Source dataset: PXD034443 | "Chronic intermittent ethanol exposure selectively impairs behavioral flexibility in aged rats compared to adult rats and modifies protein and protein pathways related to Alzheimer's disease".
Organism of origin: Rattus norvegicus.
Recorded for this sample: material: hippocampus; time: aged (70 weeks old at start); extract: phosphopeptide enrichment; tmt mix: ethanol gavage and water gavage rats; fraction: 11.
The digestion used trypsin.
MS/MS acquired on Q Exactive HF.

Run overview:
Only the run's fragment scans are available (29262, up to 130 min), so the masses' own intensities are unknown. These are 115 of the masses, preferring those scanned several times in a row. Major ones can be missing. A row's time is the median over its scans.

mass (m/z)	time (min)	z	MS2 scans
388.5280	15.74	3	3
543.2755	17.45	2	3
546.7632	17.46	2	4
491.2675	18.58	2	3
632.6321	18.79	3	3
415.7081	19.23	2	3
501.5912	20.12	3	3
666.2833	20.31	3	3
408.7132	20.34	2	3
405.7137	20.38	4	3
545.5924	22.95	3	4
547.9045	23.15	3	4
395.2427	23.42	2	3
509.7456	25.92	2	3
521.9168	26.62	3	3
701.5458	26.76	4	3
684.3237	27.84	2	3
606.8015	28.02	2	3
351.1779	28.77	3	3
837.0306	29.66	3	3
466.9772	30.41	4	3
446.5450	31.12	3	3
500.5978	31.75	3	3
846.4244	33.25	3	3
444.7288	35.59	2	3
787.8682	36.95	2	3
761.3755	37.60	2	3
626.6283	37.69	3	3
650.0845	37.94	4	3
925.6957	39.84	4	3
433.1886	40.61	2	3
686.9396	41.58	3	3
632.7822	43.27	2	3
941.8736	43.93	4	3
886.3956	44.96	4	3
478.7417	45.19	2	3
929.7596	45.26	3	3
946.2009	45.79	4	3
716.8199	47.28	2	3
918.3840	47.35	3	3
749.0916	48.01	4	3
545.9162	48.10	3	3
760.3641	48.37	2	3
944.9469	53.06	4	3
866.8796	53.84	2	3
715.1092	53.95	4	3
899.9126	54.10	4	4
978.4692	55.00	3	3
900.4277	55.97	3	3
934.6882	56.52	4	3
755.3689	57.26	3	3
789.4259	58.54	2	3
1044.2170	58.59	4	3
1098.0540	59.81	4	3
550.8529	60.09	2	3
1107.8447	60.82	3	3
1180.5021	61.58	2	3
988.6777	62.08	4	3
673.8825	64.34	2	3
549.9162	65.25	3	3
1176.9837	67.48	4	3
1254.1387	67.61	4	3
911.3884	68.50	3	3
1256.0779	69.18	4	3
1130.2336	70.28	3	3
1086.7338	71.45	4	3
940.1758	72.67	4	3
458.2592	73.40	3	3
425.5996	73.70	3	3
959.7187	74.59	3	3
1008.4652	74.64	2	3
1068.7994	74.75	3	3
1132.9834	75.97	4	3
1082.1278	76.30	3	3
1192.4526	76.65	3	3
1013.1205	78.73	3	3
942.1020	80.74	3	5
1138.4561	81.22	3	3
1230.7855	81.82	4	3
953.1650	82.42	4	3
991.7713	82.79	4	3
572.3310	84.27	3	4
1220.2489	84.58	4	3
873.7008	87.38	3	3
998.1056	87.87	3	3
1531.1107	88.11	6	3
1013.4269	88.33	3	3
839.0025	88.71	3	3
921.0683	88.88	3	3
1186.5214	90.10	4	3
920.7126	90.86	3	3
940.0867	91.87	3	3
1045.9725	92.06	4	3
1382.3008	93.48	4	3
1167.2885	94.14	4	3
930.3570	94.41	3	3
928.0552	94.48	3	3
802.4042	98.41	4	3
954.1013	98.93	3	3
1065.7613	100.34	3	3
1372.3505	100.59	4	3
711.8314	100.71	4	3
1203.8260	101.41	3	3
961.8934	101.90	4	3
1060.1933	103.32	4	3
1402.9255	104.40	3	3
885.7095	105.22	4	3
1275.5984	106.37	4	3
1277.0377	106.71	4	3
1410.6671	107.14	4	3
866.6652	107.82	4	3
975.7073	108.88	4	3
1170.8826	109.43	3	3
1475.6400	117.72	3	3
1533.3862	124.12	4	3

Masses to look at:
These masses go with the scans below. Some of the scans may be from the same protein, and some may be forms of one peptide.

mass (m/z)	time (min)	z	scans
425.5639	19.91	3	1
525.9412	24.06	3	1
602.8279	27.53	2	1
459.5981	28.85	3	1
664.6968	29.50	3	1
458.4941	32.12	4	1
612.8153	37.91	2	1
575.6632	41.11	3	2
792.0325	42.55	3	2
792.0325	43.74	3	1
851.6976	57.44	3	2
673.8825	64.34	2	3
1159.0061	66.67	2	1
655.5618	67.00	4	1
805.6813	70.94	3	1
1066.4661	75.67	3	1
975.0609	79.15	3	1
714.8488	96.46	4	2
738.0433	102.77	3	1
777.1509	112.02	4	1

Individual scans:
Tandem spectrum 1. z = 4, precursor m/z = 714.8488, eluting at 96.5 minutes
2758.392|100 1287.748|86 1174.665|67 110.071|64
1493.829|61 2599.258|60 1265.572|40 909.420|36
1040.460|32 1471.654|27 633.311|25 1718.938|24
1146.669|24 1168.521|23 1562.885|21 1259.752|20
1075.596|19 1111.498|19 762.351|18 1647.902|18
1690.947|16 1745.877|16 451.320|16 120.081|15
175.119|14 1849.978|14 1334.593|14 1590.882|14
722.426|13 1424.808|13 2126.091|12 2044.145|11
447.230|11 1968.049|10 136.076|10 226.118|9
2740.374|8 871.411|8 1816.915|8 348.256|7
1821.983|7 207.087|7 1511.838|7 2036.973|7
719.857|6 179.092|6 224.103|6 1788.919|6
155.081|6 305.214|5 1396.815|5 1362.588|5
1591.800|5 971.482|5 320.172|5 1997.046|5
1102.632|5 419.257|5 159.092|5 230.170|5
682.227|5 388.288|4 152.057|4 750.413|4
What it could be:
1. [TMTpro]-NFRPAGGAVLHS[Phospho]PGAMFEWGSQR | 99%
From: Protein rogdi homolog (Rogdi, Q4V7D2)
Identified fragments:
* 110.071 = H immonium
* 120.081 = F immonium
* 155.081 = internal-PG
* 159.092 = W immonium
* 175.119 = y(1)
* 226.118 = internal-PAG
* 305.214 = intact tag
* 419.257 = b(1)
* 447.230 = y(4)
* 633.311 = y(5)
* 722.426 = b(3)
* 762.351 = y(6)
* 909.420 = y(7)
* 1040.460 = y(8)
* 1075.596 = b(8)
* 1111.498 = y(9)
* 1146.669 = a(9)
* 1168.521 = y(10)
* 1174.665 = b(9)
* 1259.752 = a(10)
* 1265.572 = y(11)
* 1287.748 = b(10)
* 1334.593 = y(12)-H3PO4
* 1396.815 = a(11)
* 1424.808 = b(11)
* 1471.654 = y(13)-H3PO4
* 1493.829 = b(12)-H3PO4
* 1590.882 = b(13)-H3PO4
* 1591.800 = b(12)
* 1647.902 = b(14)-H3PO4
* 1718.938 = b(15)-H3PO4
* 1745.877 = b(14)
* 1788.919 = a(15)
* 1816.915 = b(15)
* 1849.978 = b(16)-H3PO4
* 1997.046 = b(17)-H3PO4
* 2036.973 = y(20)-H3PO4
* 2126.091 = b(18)-H3PO4

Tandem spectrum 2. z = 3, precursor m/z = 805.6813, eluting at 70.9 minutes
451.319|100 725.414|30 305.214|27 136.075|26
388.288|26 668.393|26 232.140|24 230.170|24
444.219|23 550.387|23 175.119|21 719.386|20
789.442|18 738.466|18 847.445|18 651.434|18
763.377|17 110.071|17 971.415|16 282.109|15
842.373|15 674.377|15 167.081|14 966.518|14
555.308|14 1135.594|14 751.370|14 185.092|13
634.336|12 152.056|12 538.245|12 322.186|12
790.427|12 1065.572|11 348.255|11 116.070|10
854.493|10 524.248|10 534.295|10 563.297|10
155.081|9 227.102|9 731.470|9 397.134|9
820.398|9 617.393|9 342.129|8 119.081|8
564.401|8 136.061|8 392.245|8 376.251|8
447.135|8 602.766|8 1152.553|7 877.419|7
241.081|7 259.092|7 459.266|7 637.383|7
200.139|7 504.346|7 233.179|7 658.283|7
What it could be:
1. [TMTpro]-EEVGAGY[Phospho]NSEDEYEAAAAR | 65%
2. [TMTpro]-EEVGAGYNS[Phospho]EDEYEAAAAR | 25%
From: OTU domain-containing protein 5 (Otud5, Q2YDU3)
Identified fragments (first sequence):
* 136.075 = Y immonium
* 175.119 = y(1)
* 305.214 = intact tag
* 459.266 = y(5)
* 563.297 = b(2)
* 719.386 = b(4)
* 751.370 = y(7)
* 790.427 = b(5)
* 847.445 = b(6)

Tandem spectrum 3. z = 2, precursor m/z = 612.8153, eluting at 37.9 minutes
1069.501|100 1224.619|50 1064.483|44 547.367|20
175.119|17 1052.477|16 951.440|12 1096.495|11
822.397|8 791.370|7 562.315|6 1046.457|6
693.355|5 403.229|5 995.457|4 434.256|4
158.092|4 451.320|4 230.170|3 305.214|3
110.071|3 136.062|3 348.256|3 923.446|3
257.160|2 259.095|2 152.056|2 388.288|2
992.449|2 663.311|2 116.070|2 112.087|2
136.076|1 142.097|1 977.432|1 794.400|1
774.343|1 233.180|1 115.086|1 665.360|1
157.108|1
What it could be:
1. [TMTpro]-EQMEEVR | 99%
From: Apolipoprotein E (Apoe, P02650)
Identified fragments:
* 112.087 = R-NH3 immonium
* 157.108 = y(1)-H2O
* 158.092 = y(1)-NH3
* 175.119 = y(1)
* 257.160 = y(2)-NH3
* 305.214 = intact tag
* 403.229 = y(3)
* 434.256 = b(1)
* 562.315 = b(2)
* 663.311 = y(5)
* 665.360 = a(3)
* 693.355 = b(3)
* 774.343 = y(6)-NH3
* 791.370 = y(6)
* 794.400 = a(4)
* 822.397 = b(4)
* 923.446 = a(5)
* 951.440 = b(5)
* 1224.619 = precursor

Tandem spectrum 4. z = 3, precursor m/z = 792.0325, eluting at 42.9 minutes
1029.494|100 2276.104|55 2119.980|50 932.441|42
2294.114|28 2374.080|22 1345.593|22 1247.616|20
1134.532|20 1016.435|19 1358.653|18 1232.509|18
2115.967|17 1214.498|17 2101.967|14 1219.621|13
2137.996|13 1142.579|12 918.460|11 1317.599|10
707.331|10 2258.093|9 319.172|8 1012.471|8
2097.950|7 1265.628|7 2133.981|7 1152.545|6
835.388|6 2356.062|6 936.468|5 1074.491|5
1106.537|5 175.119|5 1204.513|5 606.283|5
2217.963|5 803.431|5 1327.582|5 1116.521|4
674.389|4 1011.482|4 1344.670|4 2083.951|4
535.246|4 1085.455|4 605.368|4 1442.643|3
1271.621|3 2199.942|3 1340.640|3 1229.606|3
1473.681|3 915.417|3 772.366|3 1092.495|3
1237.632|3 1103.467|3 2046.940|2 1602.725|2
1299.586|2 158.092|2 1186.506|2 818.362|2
What it could be:
1. [TMTpro]-GSRS[Phospho]EDSELPPQTASEGSR | 95%
2. [TMTpro]-GS[Phospho]RSEDSELPPQTASEGSR | 5%
From: SH3 and PX domains 2A (Sh3pxd2a, A0ABK0LP68)
Identified fragments (first sequence):
* 158.092 = y(1)-NH3
* 175.119 = y(1)
* 319.172 = y(3)
* 535.246 = y(5)
* 605.368 = b(3)
* 606.283 = y(6)
* 674.389 = b(4)-H3PO4
* 707.331 = y(7)
* 772.366 = b(4)
* 803.431 = b(5)-H3PO4
* 818.362 = y(8)-NH3
* 835.388 = y(8)
* 915.417 = y(9)-NH3
* 918.460 = b(6)-H3PO4
* 932.441 = y(9)
* 1011.482 = y(10)-H2O
* 1012.471 = y(10)-NH3
* 1016.435 = b(6)
* 1029.494 = y(10)
* 1085.455 = b(7)-H2O
* 1103.467 = b(7)
* 1134.532 = b(8)-H3PO4
* 1142.579 = y(11)
* 1204.513 = a(8)
* 1214.498 = b(8)-H2O
* 1232.509 = b(8)
* 1247.616 = b(9)-H3PO4
* 1271.621 = y(12)
* 1317.599 = a(9)
* 1327.582 = b(9)-H2O
* 1340.640 = y(13)-H2O
* 1344.670 = b(10)-H3PO4
* 1345.593 = b(9)
* 1358.653 = y(13)
* 1442.643 = b(10)
* 1473.681 = y(14)
* 1602.725 = y(15)
* 2374.080 = precursor

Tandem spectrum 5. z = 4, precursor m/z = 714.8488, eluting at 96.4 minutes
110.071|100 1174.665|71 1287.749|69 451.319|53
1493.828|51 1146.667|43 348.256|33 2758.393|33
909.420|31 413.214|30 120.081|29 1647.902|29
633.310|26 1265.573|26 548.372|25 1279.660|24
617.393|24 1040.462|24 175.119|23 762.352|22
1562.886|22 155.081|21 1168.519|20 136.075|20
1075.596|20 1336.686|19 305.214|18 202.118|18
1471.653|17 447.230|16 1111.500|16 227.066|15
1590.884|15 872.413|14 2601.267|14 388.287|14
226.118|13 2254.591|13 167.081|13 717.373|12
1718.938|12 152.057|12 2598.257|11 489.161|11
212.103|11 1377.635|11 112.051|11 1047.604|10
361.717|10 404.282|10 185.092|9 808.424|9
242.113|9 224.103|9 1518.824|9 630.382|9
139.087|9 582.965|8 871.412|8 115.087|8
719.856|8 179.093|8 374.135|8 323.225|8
The same precursor as scan 1 and at about the same time. Shared peaks include scan 1's y(4), y(5), y(6), y(7), y(8), y(9), y(10) and y(11).
What it could be:
1. [TMTpro]-NFRPAGGAVLHS[Phospho]PGAMFEWGSQR | 99%
From: Protein rogdi homolog (Rogdi, Q4V7D2)
Identified fragments:
* 110.071 = H immonium
* 120.081 = F immonium
* 155.081 = internal-PG
* 175.119 = y(1)
* 226.118 = internal-PAG
* 305.214 = intact tag
* 361.717 = b(3)(2+)
* 447.230 = y(4)
* 633.310 = y(5)
* 762.352 = y(6)
* 909.420 = y(7)
* 1040.462 = y(8)
* 1047.604 = a(8)
* 1075.596 = b(8)
* 1111.500 = y(9)
* 1146.667 = a(9)
* 1168.519 = y(10)
* 1174.665 = b(9)
* 1265.573 = y(11)
* 1287.749 = b(10)
* 1471.653 = y(13)-H3PO4
* 1493.828 = b(12)-H3PO4
* 1590.884 = b(13)-H3PO4
* 1647.902 = b(14)-H3PO4
* 1718.938 = b(15)-H3PO4

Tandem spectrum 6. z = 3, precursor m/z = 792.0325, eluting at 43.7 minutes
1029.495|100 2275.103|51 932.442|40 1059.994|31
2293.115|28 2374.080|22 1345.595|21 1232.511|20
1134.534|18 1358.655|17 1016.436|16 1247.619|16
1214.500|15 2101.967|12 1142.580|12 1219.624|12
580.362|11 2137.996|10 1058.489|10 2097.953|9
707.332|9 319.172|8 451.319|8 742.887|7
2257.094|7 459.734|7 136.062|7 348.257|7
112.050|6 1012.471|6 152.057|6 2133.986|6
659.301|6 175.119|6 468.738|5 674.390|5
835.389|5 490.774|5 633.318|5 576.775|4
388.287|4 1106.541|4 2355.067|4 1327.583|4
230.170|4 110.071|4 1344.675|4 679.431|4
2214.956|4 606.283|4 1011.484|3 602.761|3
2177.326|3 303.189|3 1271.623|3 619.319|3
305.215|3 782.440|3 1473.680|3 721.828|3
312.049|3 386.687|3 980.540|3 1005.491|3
Same precursor as scan 4. Recurring here: that scan's y(7), y(8), y(9), y(10), y(11), y(12), y(13) and y(14).
What it could be:
1. [TMTpro]-GSRS[Phospho]EDSELPPQTASEGSR | 90%
2. [TMTpro]-GS[Phospho]RSEDSELPPQTASEGSR | 5%
From: SH3 and PX domains 2A (Sh3pxd2a, A0ABK0LP68)
Identified fragments (first sequence):
* 175.119 = y(1)
* 303.189 = b(3)(2+)
* 305.215 = intact tag
* 319.172 = y(3)
* 386.687 = b(4)(2+)
* 459.734 = b(6)-H3PO4(2+)
* 606.283 = y(6)
* 674.390 = b(4)-H3PO4
* 707.332 = y(7)
* 721.828 = b(10)(2+)
* 835.389 = y(8)
* 932.442 = y(9)
* 1005.491 = b(7)-H3PO4
* 1011.484 = y(10)-H2O
* 1012.471 = y(10)-NH3
* 1016.436 = b(6)
* 1029.495 = y(10)
* 1134.534 = b(8)-H3PO4
* 1142.580 = y(11)
* 1214.500 = b(8)-H2O
* 1232.511 = b(8)
* 1247.619 = b(9)-H3PO4
* 1271.623 = y(12)
* 1327.583 = b(9)-H2O
* 1344.675 = b(10)-H3PO4
* 1345.595 = b(9)
* 1358.655 = y(13)
* 1473.680 = y(14)
* 2374.080 = precursor

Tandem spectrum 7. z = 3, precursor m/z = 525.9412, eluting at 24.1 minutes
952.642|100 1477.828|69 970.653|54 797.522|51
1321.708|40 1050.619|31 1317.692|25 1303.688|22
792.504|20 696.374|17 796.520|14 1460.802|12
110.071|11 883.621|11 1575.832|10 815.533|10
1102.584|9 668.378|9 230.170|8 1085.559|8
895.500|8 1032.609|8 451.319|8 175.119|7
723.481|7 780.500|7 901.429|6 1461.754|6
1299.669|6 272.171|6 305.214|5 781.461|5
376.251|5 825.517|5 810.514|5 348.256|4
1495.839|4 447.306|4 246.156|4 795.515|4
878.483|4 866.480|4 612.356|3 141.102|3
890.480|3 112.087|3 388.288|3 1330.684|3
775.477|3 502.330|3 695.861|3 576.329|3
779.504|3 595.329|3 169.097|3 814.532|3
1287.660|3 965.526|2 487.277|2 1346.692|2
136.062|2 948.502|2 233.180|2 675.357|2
What it could be:
1. [TMTpro]-AHS[Phospho]NLGPSRPR | 90%
From: Phosphatidylinositol polyphosphate 5-phosphatase type IV (Inpp5e, Q9WVR1)
Identified fragments:
* 110.071 = H immonium
* 112.087 = R-NH3 immonium
* 175.119 = y(1)
* 272.171 = y(2)
* 305.214 = intact tag
* 348.256 = a(1)
* 376.251 = b(1)
* 595.329 = y(5)-NH3
* 612.356 = y(5)
* 696.374 = b(4)-H3PO4
* 866.480 = b(6)-H3PO4
* 878.483 = y(8)-H2O
* 965.526 = y(9)-H3PO4
* 1102.584 = y(10)-H3PO4

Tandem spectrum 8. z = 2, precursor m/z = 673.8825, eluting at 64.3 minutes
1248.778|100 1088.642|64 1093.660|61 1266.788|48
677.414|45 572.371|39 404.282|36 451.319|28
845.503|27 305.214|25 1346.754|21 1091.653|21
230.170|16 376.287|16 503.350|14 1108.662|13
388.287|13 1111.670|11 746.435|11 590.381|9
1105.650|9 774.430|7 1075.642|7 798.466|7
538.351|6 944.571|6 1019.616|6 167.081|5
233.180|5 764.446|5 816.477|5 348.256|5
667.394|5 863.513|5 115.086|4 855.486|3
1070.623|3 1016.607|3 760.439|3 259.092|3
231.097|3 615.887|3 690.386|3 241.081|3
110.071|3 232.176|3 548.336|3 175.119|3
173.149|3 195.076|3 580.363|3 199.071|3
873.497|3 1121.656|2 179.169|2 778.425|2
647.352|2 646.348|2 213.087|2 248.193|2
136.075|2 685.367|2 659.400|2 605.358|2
What it could be:
1. [TMTpro]-VGSM[Oxidation]NSK[TMTpro] | 90%
From: Kelch-like family member 18 (Klhl18, F1M3S0)
Identified fragments:
* 305.214 = intact tag
* 376.287 = a(1)
* 404.282 = b(1)
* 451.319 = y(1)
* 538.351 = y(2)
* 548.336 = b(3)
* 1346.754 = precursor

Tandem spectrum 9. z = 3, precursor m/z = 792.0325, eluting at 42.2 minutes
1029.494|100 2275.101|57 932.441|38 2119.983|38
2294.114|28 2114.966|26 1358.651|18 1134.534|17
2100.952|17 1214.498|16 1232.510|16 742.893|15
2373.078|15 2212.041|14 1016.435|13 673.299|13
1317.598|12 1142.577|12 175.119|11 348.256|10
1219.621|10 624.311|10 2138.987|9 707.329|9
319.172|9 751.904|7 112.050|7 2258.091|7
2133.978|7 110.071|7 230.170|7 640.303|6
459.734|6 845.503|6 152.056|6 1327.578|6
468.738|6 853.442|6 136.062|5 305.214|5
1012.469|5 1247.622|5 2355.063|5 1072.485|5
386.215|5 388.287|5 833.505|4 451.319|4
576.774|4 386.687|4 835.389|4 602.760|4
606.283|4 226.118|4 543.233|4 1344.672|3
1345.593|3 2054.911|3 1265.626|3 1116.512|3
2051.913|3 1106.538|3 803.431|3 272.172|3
Same precursor as scan 4. The peaks in common include that scan's y(3), y(6), y(7), y(8), y(9), y(10), y(11) and y(13).
What it could be:
1. [TMTpro]-GSRS[Phospho]EDSELPPQTASEGSR | 55%
2. [TMTpro]-GS[Phospho]RSEDSELPPQTASEGSR | 45%
From: SH3 and PX domains 2A (Sh3pxd2a, A0ABK0LP68)
Identified fragments (first sequence):
* 175.119 = y(1)
* 226.118 = internal-PQ
* 305.214 = intact tag
* 319.172 = y(3)
* 386.687 = b(4)(2+)
* 459.734 = b(6)-H3PO4(2+)
* 543.233 = b(7)-H2O(2+)
* 606.283 = y(6)
* 624.311 = b(9)-H3PO4(2+)
* 673.299 = b(9)(2+)
* 707.329 = y(7)
* 803.431 = b(5)-H3PO4
* 835.389 = y(8)
* 932.441 = y(9)
* 1012.469 = y(10)-NH3
* 1016.435 = b(6)
* 1029.494 = y(10)
* 1134.534 = b(8)-H3PO4
* 1142.577 = y(11)
* 1214.498 = b(8)-H2O
* 1232.510 = b(8)
* 1247.622 = b(9)-H3PO4
* 1317.598 = a(9)
* 1327.578 = b(9)-H2O
* 1344.672 = b(10)-H3PO4
* 1345.593 = b(9)
* 1358.651 = y(13)

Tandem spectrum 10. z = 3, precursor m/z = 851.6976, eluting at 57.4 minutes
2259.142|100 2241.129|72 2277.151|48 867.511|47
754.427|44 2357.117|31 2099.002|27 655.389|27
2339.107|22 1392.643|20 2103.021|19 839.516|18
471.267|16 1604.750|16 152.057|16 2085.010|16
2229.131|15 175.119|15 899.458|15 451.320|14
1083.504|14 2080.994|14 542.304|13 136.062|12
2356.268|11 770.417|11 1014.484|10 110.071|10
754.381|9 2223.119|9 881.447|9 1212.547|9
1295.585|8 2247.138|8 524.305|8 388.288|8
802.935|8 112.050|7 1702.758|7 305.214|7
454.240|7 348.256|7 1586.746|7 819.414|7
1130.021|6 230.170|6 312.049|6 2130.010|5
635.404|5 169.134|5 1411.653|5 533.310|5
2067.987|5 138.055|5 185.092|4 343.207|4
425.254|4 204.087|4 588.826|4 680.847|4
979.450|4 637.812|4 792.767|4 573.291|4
What it could be:
1. [TMTpro]-RHSS[Phospho]LPT[Phospho]ES[Phospho]DEDIAPAQR | 95%
From: AP-3 complex subunit delta-1 (Ap3d1, F7F0K5)
Identified fragments:
* 110.071 = H immonium
* 175.119 = y(1)
* 305.214 = intact tag
* 343.207 = b(3)(2+)
* 454.240 = y(4)-NH3
* 471.267 = y(4)
* 542.304 = y(5)
* 573.291 = b(7)-H3PO4(2+)
* 637.812 = b(8)-H3PO4(2+)
* 655.389 = y(6)
* 754.427 = b(4)-H3PO4
* 770.417 = y(7)
* 867.511 = b(5)-H3PO4
* 881.447 = y(8)-H2O
* 899.458 = y(8)
* 1014.484 = y(9)
* 1083.504 = y(10)-H3PO4
* 1212.547 = y(11)-H3PO4

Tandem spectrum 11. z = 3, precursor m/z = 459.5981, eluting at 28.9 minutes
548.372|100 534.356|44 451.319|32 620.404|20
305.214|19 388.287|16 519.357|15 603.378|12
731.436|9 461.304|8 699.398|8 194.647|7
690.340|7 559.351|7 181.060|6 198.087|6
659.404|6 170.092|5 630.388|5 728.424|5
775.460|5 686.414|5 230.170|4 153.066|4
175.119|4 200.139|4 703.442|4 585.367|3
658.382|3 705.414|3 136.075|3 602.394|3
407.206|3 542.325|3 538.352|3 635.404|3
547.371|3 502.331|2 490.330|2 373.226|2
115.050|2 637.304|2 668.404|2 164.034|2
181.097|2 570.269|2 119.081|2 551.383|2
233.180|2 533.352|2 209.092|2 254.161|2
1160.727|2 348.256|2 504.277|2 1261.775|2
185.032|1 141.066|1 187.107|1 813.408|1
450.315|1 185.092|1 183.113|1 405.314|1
What it could be:
1. [TMTpro]-LNAAAT[Phospho]K[TMTpro] | 40%
From: Centrosomal protein of 97 kDa (Cep97, D4AC95), if the peptide is right
Identified fragments:
* 305.214 = intact tag
* 451.319 = y(1)
* 534.356 = y(2)-H3PO4
* 585.367 = b(3)-H2O
* 603.378 = b(3)
* 728.424 = b(5)-NH3

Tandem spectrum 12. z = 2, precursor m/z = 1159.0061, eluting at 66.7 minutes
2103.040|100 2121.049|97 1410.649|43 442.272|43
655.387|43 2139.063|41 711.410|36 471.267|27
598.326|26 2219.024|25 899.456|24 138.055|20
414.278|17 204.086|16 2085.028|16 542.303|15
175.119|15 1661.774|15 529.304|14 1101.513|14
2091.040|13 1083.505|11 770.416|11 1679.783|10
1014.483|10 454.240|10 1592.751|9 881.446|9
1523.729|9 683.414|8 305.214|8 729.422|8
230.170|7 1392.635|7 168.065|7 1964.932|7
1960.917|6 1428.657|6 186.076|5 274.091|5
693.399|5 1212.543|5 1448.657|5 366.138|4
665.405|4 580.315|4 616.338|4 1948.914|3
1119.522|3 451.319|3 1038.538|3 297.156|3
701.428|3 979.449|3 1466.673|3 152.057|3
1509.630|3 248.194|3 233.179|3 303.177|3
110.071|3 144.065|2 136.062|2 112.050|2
Relative to scan 10, the neutral mass is about 236.07 Da lighter. Recurring here: that scan's y(1), y(4), y(5), y(6), y(7), y(8) and y(9).
What it could be:
1. [TMTpro]-HSS[Phospho]LPTES[Phospho]DEDIAPAQR | 70%
2. [TMTpro]-HSS[Phospho]LPT[Phospho]ESDEDIAPAQR | 20%
3. [TMTpro]-HSSLPT[Phospho]ES[Phospho]DEDIAPAQR | 10%
From: AP-3 complex subunit delta-1 (Ap3d1, F7F0K5)
Identified fragments (first sequence):
* 110.071 = H immonium
* 175.119 = y(1)
* 297.156 = internal-PAQ
* 303.177 = y(2)
* 305.214 = intact tag
* 414.278 = a(1)
* 442.272 = b(1)
* 454.240 = y(4)-NH3
* 471.267 = y(4)
* 529.304 = b(2)
* 542.303 = y(5)
* 598.326 = b(3)-H3PO4
* 655.387 = y(6)
* 711.410 = b(4)-H3PO4
* 770.416 = y(7)
* 881.446 = y(8)-H2O
* 899.456 = y(8)
* 1014.483 = y(9)
* 1083.505 = y(10)-H3PO4
* 1212.543 = y(11)-H3PO4
* 1410.649 = y(13)-H3PO4
* 1523.729 = y(14)-H3PO4

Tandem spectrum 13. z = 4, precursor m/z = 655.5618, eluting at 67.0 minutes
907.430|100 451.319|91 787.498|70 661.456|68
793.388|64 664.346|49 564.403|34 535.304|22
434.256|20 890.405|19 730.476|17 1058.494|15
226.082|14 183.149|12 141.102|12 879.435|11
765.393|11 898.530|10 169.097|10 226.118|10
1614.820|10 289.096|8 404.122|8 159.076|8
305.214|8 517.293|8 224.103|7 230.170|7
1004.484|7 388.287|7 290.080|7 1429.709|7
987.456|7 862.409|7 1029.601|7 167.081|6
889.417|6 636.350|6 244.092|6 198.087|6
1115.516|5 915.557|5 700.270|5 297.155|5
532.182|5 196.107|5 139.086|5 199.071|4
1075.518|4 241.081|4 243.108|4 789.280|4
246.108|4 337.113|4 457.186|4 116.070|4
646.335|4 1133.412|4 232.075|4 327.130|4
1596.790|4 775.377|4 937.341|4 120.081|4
What it could be:
1. [TMTpro]-ETEENPAGAC[Carbamidomethyl]ENQGS[Phospho]PLK[TMTpro] | 99%
From: SH3 and PX domains 2A (Sh3pxd2a, A0ABK0LP68)
Identified fragments:
* 141.102 = internal-PA-CO
* 169.097 = internal-PA
* 226.082 = internal-EN-H2O
* 226.118 = internal-PAG
* 232.075 = internal-AC[Carbamidomethyl]
* 243.108 = internal-NQ
* 244.092 = internal-EN
* 289.096 = internal-GAC[Carbamidomethyl]
* 290.080 = internal-C[Carbamidomethyl]E
* 297.155 = internal-PAGA
* 305.214 = intact tag
* 404.122 = internal-C[Carbamidomethyl]EN
* 434.256 = b(1)
* 451.319 = y(1)
* 457.186 = internal-PAGAC[Carbamidomethyl]
* 517.293 = b(2)-H2O
* 532.182 = internal-C[Carbamidomethyl]ENQ
* 535.304 = b(2)
* 564.403 = y(2)
* 636.350 = a(3)
* 646.335 = b(3)-H2O
* 661.456 = y(3)
* 664.346 = b(3)
* 730.476 = y(4)-H3PO4
* 765.393 = a(4)
* 775.377 = b(4)-H2O
* 787.498 = y(5)-H3PO4
* 793.388 = b(4)
* 879.435 = a(5)
* 889.417 = b(5)-H2O
* 890.405 = b(5)-NH3
* 907.430 = b(5)
* 915.557 = y(6)-H3PO4
* 987.456 = b(6)-NH3
* 1004.484 = b(6)
* 1029.601 = y(7)-H3PO4
* 1058.494 = b(7)-NH3
* 1075.518 = b(7)
* 1115.516 = b(8)-NH3
* 1614.820 = y(13)-H3PO4

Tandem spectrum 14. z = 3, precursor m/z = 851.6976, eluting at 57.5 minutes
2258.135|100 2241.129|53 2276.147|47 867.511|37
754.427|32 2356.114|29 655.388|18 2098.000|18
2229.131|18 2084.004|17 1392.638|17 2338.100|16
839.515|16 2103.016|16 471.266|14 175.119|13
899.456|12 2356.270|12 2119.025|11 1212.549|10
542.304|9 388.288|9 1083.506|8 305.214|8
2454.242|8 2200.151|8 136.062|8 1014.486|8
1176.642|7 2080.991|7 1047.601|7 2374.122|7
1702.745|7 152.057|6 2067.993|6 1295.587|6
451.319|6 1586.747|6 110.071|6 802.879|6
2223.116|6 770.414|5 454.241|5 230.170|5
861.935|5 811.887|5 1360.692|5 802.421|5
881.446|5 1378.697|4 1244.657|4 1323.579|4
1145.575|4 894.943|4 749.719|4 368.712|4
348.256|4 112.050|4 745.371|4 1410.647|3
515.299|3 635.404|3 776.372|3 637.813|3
Same precursor as scan 10 and at about the same time. Recurring here: scan 10's y(1), y(4), y(5), y(6), y(7), y(8) and y(9).
What it could be:
1. [TMTpro]-RHSS[Phospho]LPT[Phospho]ES[Phospho]DEDIAPAQR | 60%
2. [TMTpro]-RHS[Phospho]SLPT[Phospho]ES[Phospho]DEDIAPAQR | 20%
From: AP-3 complex subunit delta-1 (Ap3d1, F7F0K5)
Identified fragments (first sequence):
* 110.071 = H immonium
* 175.119 = y(1)
* 305.214 = intact tag
* 454.241 = y(4)-NH3
* 471.266 = y(4)
* 542.304 = y(5)
* 637.813 = b(8)-H3PO4(2+)
* 655.388 = y(6)
* 754.427 = b(4)-H3PO4
* 770.414 = y(7)
* 867.511 = b(5)-H3PO4
* 881.446 = y(8)-H2O
* 899.456 = y(8)
* 1014.486 = y(9)
* 1083.506 = y(10)-H3PO4
* 1145.575 = b(7)-H3PO4
* 1212.549 = y(11)-H3PO4

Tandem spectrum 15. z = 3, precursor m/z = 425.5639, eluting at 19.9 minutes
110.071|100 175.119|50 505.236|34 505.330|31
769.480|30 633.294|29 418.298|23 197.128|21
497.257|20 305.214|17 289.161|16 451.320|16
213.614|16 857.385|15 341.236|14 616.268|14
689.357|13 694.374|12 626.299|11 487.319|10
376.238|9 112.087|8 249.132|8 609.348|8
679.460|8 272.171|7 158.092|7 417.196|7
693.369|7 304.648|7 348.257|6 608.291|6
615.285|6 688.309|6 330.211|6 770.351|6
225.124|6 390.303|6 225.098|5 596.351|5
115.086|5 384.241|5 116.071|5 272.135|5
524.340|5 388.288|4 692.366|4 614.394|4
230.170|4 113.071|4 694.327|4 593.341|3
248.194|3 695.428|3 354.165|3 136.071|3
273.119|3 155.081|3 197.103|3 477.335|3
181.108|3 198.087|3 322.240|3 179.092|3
What it could be:
1. [TMTpro]-ISHQSQDR | 99%
From: 14 kDa phosphohistidine phosphatase (Phpt1, A6JT83)
Identified fragments:
* 110.071 = H immonium
* 112.087 = R-NH3 immonium
* 158.092 = y(1)-NH3
* 175.119 = y(1)
* 197.103 = internal-SH-CO
* 225.098 = internal-SH
* 272.135 = y(2)-H2O
* 273.119 = y(2)-NH3
* 305.214 = intact tag
* 390.303 = a(1)
* 418.298 = b(1)
* 477.335 = a(2)
* 487.319 = b(2)-H2O
* 505.236 = y(4)
* 505.330 = b(2)
* 614.394 = a(3)
* 615.285 = y(5)-H2O
* 616.268 = y(5)-NH3
* 633.294 = y(5)
* 770.351 = y(6)
* 857.385 = y(7)

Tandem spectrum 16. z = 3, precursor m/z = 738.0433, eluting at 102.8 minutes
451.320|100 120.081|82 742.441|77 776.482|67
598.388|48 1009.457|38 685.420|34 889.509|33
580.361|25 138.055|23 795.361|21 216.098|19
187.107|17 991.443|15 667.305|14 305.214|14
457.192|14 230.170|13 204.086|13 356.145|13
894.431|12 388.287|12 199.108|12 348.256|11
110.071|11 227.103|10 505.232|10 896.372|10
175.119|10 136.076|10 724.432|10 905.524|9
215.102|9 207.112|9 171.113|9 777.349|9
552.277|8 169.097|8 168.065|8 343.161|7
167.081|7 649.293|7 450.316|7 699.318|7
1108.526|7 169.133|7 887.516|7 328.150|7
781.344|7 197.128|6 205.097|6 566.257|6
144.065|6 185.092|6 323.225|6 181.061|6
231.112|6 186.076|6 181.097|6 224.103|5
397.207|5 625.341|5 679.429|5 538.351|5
What it could be: unassigned

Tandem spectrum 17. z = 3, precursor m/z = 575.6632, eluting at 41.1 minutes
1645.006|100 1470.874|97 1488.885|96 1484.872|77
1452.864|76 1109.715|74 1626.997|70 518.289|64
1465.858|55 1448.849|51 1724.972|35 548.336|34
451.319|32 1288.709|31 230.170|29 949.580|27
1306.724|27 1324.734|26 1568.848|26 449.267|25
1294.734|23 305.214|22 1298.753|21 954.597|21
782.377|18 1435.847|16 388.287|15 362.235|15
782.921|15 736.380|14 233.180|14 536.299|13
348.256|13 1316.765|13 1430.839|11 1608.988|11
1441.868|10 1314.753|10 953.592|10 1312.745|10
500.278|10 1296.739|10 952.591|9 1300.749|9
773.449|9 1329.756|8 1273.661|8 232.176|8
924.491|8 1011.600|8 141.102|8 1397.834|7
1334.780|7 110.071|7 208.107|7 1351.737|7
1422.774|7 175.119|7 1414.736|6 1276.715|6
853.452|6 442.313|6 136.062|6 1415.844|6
What it could be:
1. [TMTpro]-GSS[Phospho]PEK[TMTpro]K[TMTpro] | 90%
From: Jade family PHD finger 2 (Jade2, A0ABK0LGP6)
Identified fragments:
* 305.214 = intact tag
* 362.235 = b(1)
* 442.313 = y(2)(2+)
* 449.267 = b(2)
* 451.319 = y(1)
* 518.289 = b(3)-H3PO4
* 1109.715 = y(4)
* 1276.715 = y(5)
* 1724.972 = precursor

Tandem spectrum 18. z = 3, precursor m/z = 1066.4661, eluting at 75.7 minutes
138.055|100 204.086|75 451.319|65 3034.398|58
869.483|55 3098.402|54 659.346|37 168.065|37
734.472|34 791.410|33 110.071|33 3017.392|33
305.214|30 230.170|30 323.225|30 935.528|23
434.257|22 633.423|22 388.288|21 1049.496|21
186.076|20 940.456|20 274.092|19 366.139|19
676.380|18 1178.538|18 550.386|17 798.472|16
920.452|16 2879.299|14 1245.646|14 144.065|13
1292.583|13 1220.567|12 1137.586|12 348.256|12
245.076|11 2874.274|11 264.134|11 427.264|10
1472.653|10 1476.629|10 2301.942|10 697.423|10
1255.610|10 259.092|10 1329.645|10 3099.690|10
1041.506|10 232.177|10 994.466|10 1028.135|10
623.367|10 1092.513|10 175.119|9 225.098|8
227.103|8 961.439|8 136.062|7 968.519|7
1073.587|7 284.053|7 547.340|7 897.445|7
What it could be:
1. [TMTpro]-ELEDEEENS[Phospho]DEDELDSHTM[Oxidation]VK[TMTpro] | 95%
From: Serine/threonine-protein kinase 3 (Stk3, O54748)
Identified fragments:
* 110.071 = H immonium
* 305.214 = intact tag
* 434.257 = b(1)
* 451.319 = y(1)
* 547.340 = b(2)
* 550.386 = y(2)
* 633.423 = y(3)-CH4SO
* 676.380 = b(3)
* 697.423 = y(3)
* 734.472 = y(4)-CH4SO
* 791.410 = b(4)
* 798.472 = y(4)
* 920.452 = b(5)
* 935.528 = y(5)
* 961.439 = y(14)-H3PO4(2+)
* 1049.496 = b(6)
* 1073.587 = y(7)-CH4SO
* 1137.586 = y(7)
* 1178.538 = b(7)
* 1292.583 = b(8)
* 1476.629 = b(10)-H3PO4
* 2301.942 = b(17)-H3PO4

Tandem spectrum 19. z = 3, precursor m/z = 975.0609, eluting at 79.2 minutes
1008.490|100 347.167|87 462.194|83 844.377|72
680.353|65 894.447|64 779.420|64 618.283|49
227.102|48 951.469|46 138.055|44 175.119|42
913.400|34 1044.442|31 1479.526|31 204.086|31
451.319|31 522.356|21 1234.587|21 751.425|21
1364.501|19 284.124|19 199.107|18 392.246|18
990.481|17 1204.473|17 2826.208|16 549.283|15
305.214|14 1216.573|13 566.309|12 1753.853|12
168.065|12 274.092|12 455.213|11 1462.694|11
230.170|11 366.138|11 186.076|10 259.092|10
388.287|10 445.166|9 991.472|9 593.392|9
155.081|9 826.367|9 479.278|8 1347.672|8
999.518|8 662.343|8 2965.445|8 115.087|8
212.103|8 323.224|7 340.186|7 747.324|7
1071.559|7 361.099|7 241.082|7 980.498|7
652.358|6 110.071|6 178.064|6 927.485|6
What it could be: no confident match

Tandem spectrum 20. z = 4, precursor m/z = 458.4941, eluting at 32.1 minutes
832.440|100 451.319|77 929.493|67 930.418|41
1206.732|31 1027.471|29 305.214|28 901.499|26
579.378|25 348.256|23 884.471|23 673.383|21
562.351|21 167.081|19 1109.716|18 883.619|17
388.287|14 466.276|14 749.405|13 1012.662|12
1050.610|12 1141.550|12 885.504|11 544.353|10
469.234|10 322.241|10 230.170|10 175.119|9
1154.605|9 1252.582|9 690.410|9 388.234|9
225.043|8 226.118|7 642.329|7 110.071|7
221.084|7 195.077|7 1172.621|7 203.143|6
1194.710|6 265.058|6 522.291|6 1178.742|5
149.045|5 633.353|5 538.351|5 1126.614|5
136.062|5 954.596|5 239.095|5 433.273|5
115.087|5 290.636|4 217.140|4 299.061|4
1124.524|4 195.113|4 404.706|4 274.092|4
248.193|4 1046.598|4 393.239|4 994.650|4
What it could be:
1. [TMTpro]-QC[Carbamidomethyl]RT[Phospho]PPQQK[TMTpro] | 99%
From: DENN domain containing 5B (Dennd5b, A0A8I5ZYN4)
Identified fragments:
* 195.113 = internal-PP
* 226.118 = internal-PQ
* 305.214 = intact tag
* 433.273 = b(1)
* 451.319 = y(1)
* 562.351 = y(2)-NH3
* 579.378 = y(2)
* 690.410 = y(3)-NH3
* 749.405 = b(3)
* 832.440 = b(4)-H3PO4
* 929.493 = b(5)-H3PO4
* 930.418 = b(4)
* 1027.471 = b(5)
* 1124.524 = b(6)
* 1154.605 = b(7)-H3PO4
* 1252.582 = b(7)

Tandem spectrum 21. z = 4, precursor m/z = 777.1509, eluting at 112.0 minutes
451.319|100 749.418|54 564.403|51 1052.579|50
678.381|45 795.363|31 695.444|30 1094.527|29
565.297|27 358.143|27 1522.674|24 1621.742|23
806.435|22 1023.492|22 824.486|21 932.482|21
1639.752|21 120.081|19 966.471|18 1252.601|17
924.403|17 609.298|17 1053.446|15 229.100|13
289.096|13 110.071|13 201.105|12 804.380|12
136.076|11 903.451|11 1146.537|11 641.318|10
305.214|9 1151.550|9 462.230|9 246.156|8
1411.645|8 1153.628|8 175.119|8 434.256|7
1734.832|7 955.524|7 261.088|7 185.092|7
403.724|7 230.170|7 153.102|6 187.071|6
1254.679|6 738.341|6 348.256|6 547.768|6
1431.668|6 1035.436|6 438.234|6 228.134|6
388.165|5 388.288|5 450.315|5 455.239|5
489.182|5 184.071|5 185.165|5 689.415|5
What it could be:
1. [TMTpro]-EMLAGC[Carbamidomethyl]GAGTC[Carbamidomethyl]QVIVTTPMEMLK[TMTpro] | 99%
From: Mitochondrial glutamate carrier 1 (Slc25a22, A0A0G2K5L2)
Identified fragments:
* 201.105 = internal-PM-CO
* 228.134 = internal-QV
* 229.100 = internal-PM
* 261.088 = internal-ME
* 289.096 = internal-C[Carbamidomethyl]Q
* 305.214 = intact tag
* 358.143 = internal-PME
* 388.165 = internal-C[Carbamidomethyl]QV
* 434.256 = b(1)
* 451.319 = y(1)
* 489.182 = internal-PMEM
* 564.403 = y(2)
* 565.297 = b(2)
* 678.381 = b(3)
* 695.444 = y(3)
* 749.418 = b(4)
* 806.435 = b(5)
* 824.486 = y(4)
* 955.524 = y(5)
* 966.471 = b(6)
* 1023.492 = b(7)
* 1052.579 = y(6)
* 1094.527 = b(8)
* 1151.550 = b(9)
* 1153.628 = y(7)
* 1252.601 = b(10)
* 1254.679 = y(8)
* 1522.674 = b(12)-H2O
* 1621.742 = b(13)-H2O
* 1639.752 = b(13)
* 1734.832 = b(14)-H2O

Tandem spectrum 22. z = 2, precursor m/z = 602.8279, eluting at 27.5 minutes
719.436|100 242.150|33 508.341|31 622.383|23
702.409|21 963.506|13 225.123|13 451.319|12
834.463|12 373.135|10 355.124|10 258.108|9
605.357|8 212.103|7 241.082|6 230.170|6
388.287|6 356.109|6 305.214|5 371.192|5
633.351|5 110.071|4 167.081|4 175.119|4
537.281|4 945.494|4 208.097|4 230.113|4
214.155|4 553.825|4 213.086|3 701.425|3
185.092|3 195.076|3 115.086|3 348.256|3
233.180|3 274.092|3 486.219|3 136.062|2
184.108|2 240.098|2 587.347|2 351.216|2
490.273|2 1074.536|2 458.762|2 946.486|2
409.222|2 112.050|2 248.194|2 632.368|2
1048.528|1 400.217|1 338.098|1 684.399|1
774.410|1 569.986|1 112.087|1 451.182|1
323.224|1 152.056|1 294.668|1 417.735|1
What it could be:
1. IQEDPNGK[TMTpro] | 99%
From: Cell adhesion molecule 3 (Cadm3, Q1WIM3)
Identified fragments:
* 184.108 = internal-PN-CO
* 185.092 = internal-DP-CO
* 212.103 = internal-PN
* 213.086 = internal-DP
* 214.155 = a(2)
* 225.123 = b(2)-NH3
* 230.113 = internal-QE-CO
* 240.098 = internal-QE-H2O
* 242.150 = b(2)
* 258.108 = internal-QE
* 305.214 = intact tag
* 355.124 = internal-QED-H2O
* 371.192 = b(3)
* 373.135 = internal-QED
* 409.222 = y(5)-NH3(2+)
* 417.735 = y(5)(2+)
* 451.319 = y(1)
* 486.219 = b(4)
* 508.341 = y(2)
* 537.281 = y(7)-H2O(2+)
* 605.357 = y(3)-NH3
* 622.383 = y(3)
* 701.425 = y(4)-H2O
* 702.409 = y(4)-NH3
* 719.436 = y(4)
* 834.463 = y(5)
* 945.494 = y(6)-H2O
* 946.486 = y(6)-NH3
* 963.506 = y(6)
* 1074.536 = y(7)-NH3

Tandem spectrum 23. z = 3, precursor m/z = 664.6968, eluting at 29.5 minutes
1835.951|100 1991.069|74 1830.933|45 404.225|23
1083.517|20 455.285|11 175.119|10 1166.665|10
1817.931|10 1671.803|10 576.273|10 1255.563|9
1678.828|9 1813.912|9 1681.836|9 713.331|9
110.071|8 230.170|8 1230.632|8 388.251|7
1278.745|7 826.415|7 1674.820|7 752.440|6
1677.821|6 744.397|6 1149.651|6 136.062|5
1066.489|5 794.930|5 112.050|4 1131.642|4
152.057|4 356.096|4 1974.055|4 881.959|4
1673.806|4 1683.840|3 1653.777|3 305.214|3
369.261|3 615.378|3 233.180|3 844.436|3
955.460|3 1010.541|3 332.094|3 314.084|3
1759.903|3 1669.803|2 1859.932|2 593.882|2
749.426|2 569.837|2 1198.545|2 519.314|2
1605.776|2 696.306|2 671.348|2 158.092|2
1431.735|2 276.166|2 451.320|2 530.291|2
What it could be:
1. [TMTpro]-K[TMTpro]GDQELHGDQTR | 99%
From: Cell adhesion molecule 3 (Cadm3, Q1WIM3)
Identified fragments:
* 110.071 = H immonium
* 158.092 = y(1)-NH3
* 175.119 = y(1)
* 276.166 = y(2)
* 305.214 = intact tag
* 369.261 = b(1)(2+)
* 404.225 = y(3)
* 455.285 = b(3)(2+)
* 519.314 = b(4)(2+)
* 576.273 = y(5)
* 696.306 = y(6)-NH3
* 713.331 = y(6)
* 794.930 = b(9)(2+)
* 826.415 = y(7)
* 955.460 = y(8)
* 1066.489 = y(9)-NH3
* 1083.517 = y(9)
* 1166.665 = b(5)
* 1198.545 = y(10)
* 1255.563 = y(11)

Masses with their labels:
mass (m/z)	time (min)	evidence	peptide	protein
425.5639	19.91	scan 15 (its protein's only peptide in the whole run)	[TMTpro]-ISHQSQDR	Phpt1 (rests on one peptide)
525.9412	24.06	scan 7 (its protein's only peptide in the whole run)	[TMTpro]-AHS[Phospho]NLGPSRPR	Inpp5e (rests on one peptide)
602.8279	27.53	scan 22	IQEDPNGK[TMTpro]	Cadm3
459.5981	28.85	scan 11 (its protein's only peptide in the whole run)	[TMTpro]-LNAAAT[Phospho]K[TMTpro] (only a guess)	Cep97, if the peptide is right (rests on one peptide)
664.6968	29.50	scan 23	[TMTpro]-K[TMTpro]GDQELHGDQTR	Cadm3
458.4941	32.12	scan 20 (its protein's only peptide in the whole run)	[TMTpro]-QC[Carbamidomethyl]RT[Phospho]PPQQK[TMTpro]	Dennd5b (rests on one peptide)
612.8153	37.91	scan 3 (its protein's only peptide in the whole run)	[TMTpro]-EQMEEVR	Apoe (rests on one peptide)
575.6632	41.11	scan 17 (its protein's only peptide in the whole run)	[TMTpro]-GSS[Phospho]PEK[TMTpro]K[TMTpro]	Jade2 (rests on one peptide)
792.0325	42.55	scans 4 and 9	[TMTpro]-GSRS[Phospho]EDSELPPQTASEGSR (site uncertain)	Sh3pxd2a
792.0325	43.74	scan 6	[TMTpro]-GSRS[Phospho]EDSELPPQTASEGSR (site uncertain)	Sh3pxd2a
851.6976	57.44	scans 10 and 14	[TMTpro]-RHSS[Phospho]LPT[Phospho]ES[Phospho]DEDIAPAQR	Ap3d1
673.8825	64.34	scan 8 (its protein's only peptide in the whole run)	[TMTpro]-VGSM[Oxidation]NSK[TMTpro]	Klhl18 (rests on one peptide)
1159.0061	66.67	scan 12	[TMTpro]-HSS[Phospho]LPTES[Phospho]DEDIAPAQR (site uncertain)	Ap3d1
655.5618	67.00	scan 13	[TMTpro]-ETEENPAGAC[Carbamidomethyl]ENQGS[Phospho]PLK[TMTpro]	Sh3pxd2a
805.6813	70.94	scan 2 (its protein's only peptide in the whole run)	[TMTpro]-EEVGAGY[Phospho]NSEDEYEAAAAR (site uncertain)	Otud5 (rests on one peptide)
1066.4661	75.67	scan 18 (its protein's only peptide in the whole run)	[TMTpro]-ELEDEEENS[Phospho]DEDELDSHTM[Oxidation]VK[TMTpro]	Stk3 (rests on one peptide)
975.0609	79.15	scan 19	no label	-
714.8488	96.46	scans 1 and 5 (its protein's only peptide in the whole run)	[TMTpro]-NFRPAGGAVLHS[Phospho]PGAMFEWGSQR	Rogdi (rests on one peptide)
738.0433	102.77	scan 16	no label	-
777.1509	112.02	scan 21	[TMTpro]-EMLAGC[Carbamidomethyl]GAGTC[Carbamidomethyl]QVIVTTPMEMLK[TMTpro]	Slc25a22

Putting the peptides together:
- Scans 4, 6, 9 and 13: 2 peptides of SH3 and PX domains 2A (Sh3pxd2a, A0ABK0LP68). These scans cover residues 532-549 and 791-809 of its 1124 residues.
- Scans 10, 12 and 14: 2 peptides of AP-3 complex subunit delta-1 (Ap3d1, F7F0K5). These scans cover residues 752-769 of its 1204 residues.
- Scans 22 and 23: 2 peptides of Cell adhesion molecule 3 (Cadm3, Q1WIM3). These scans cover residues 165-184 of its 396 residues.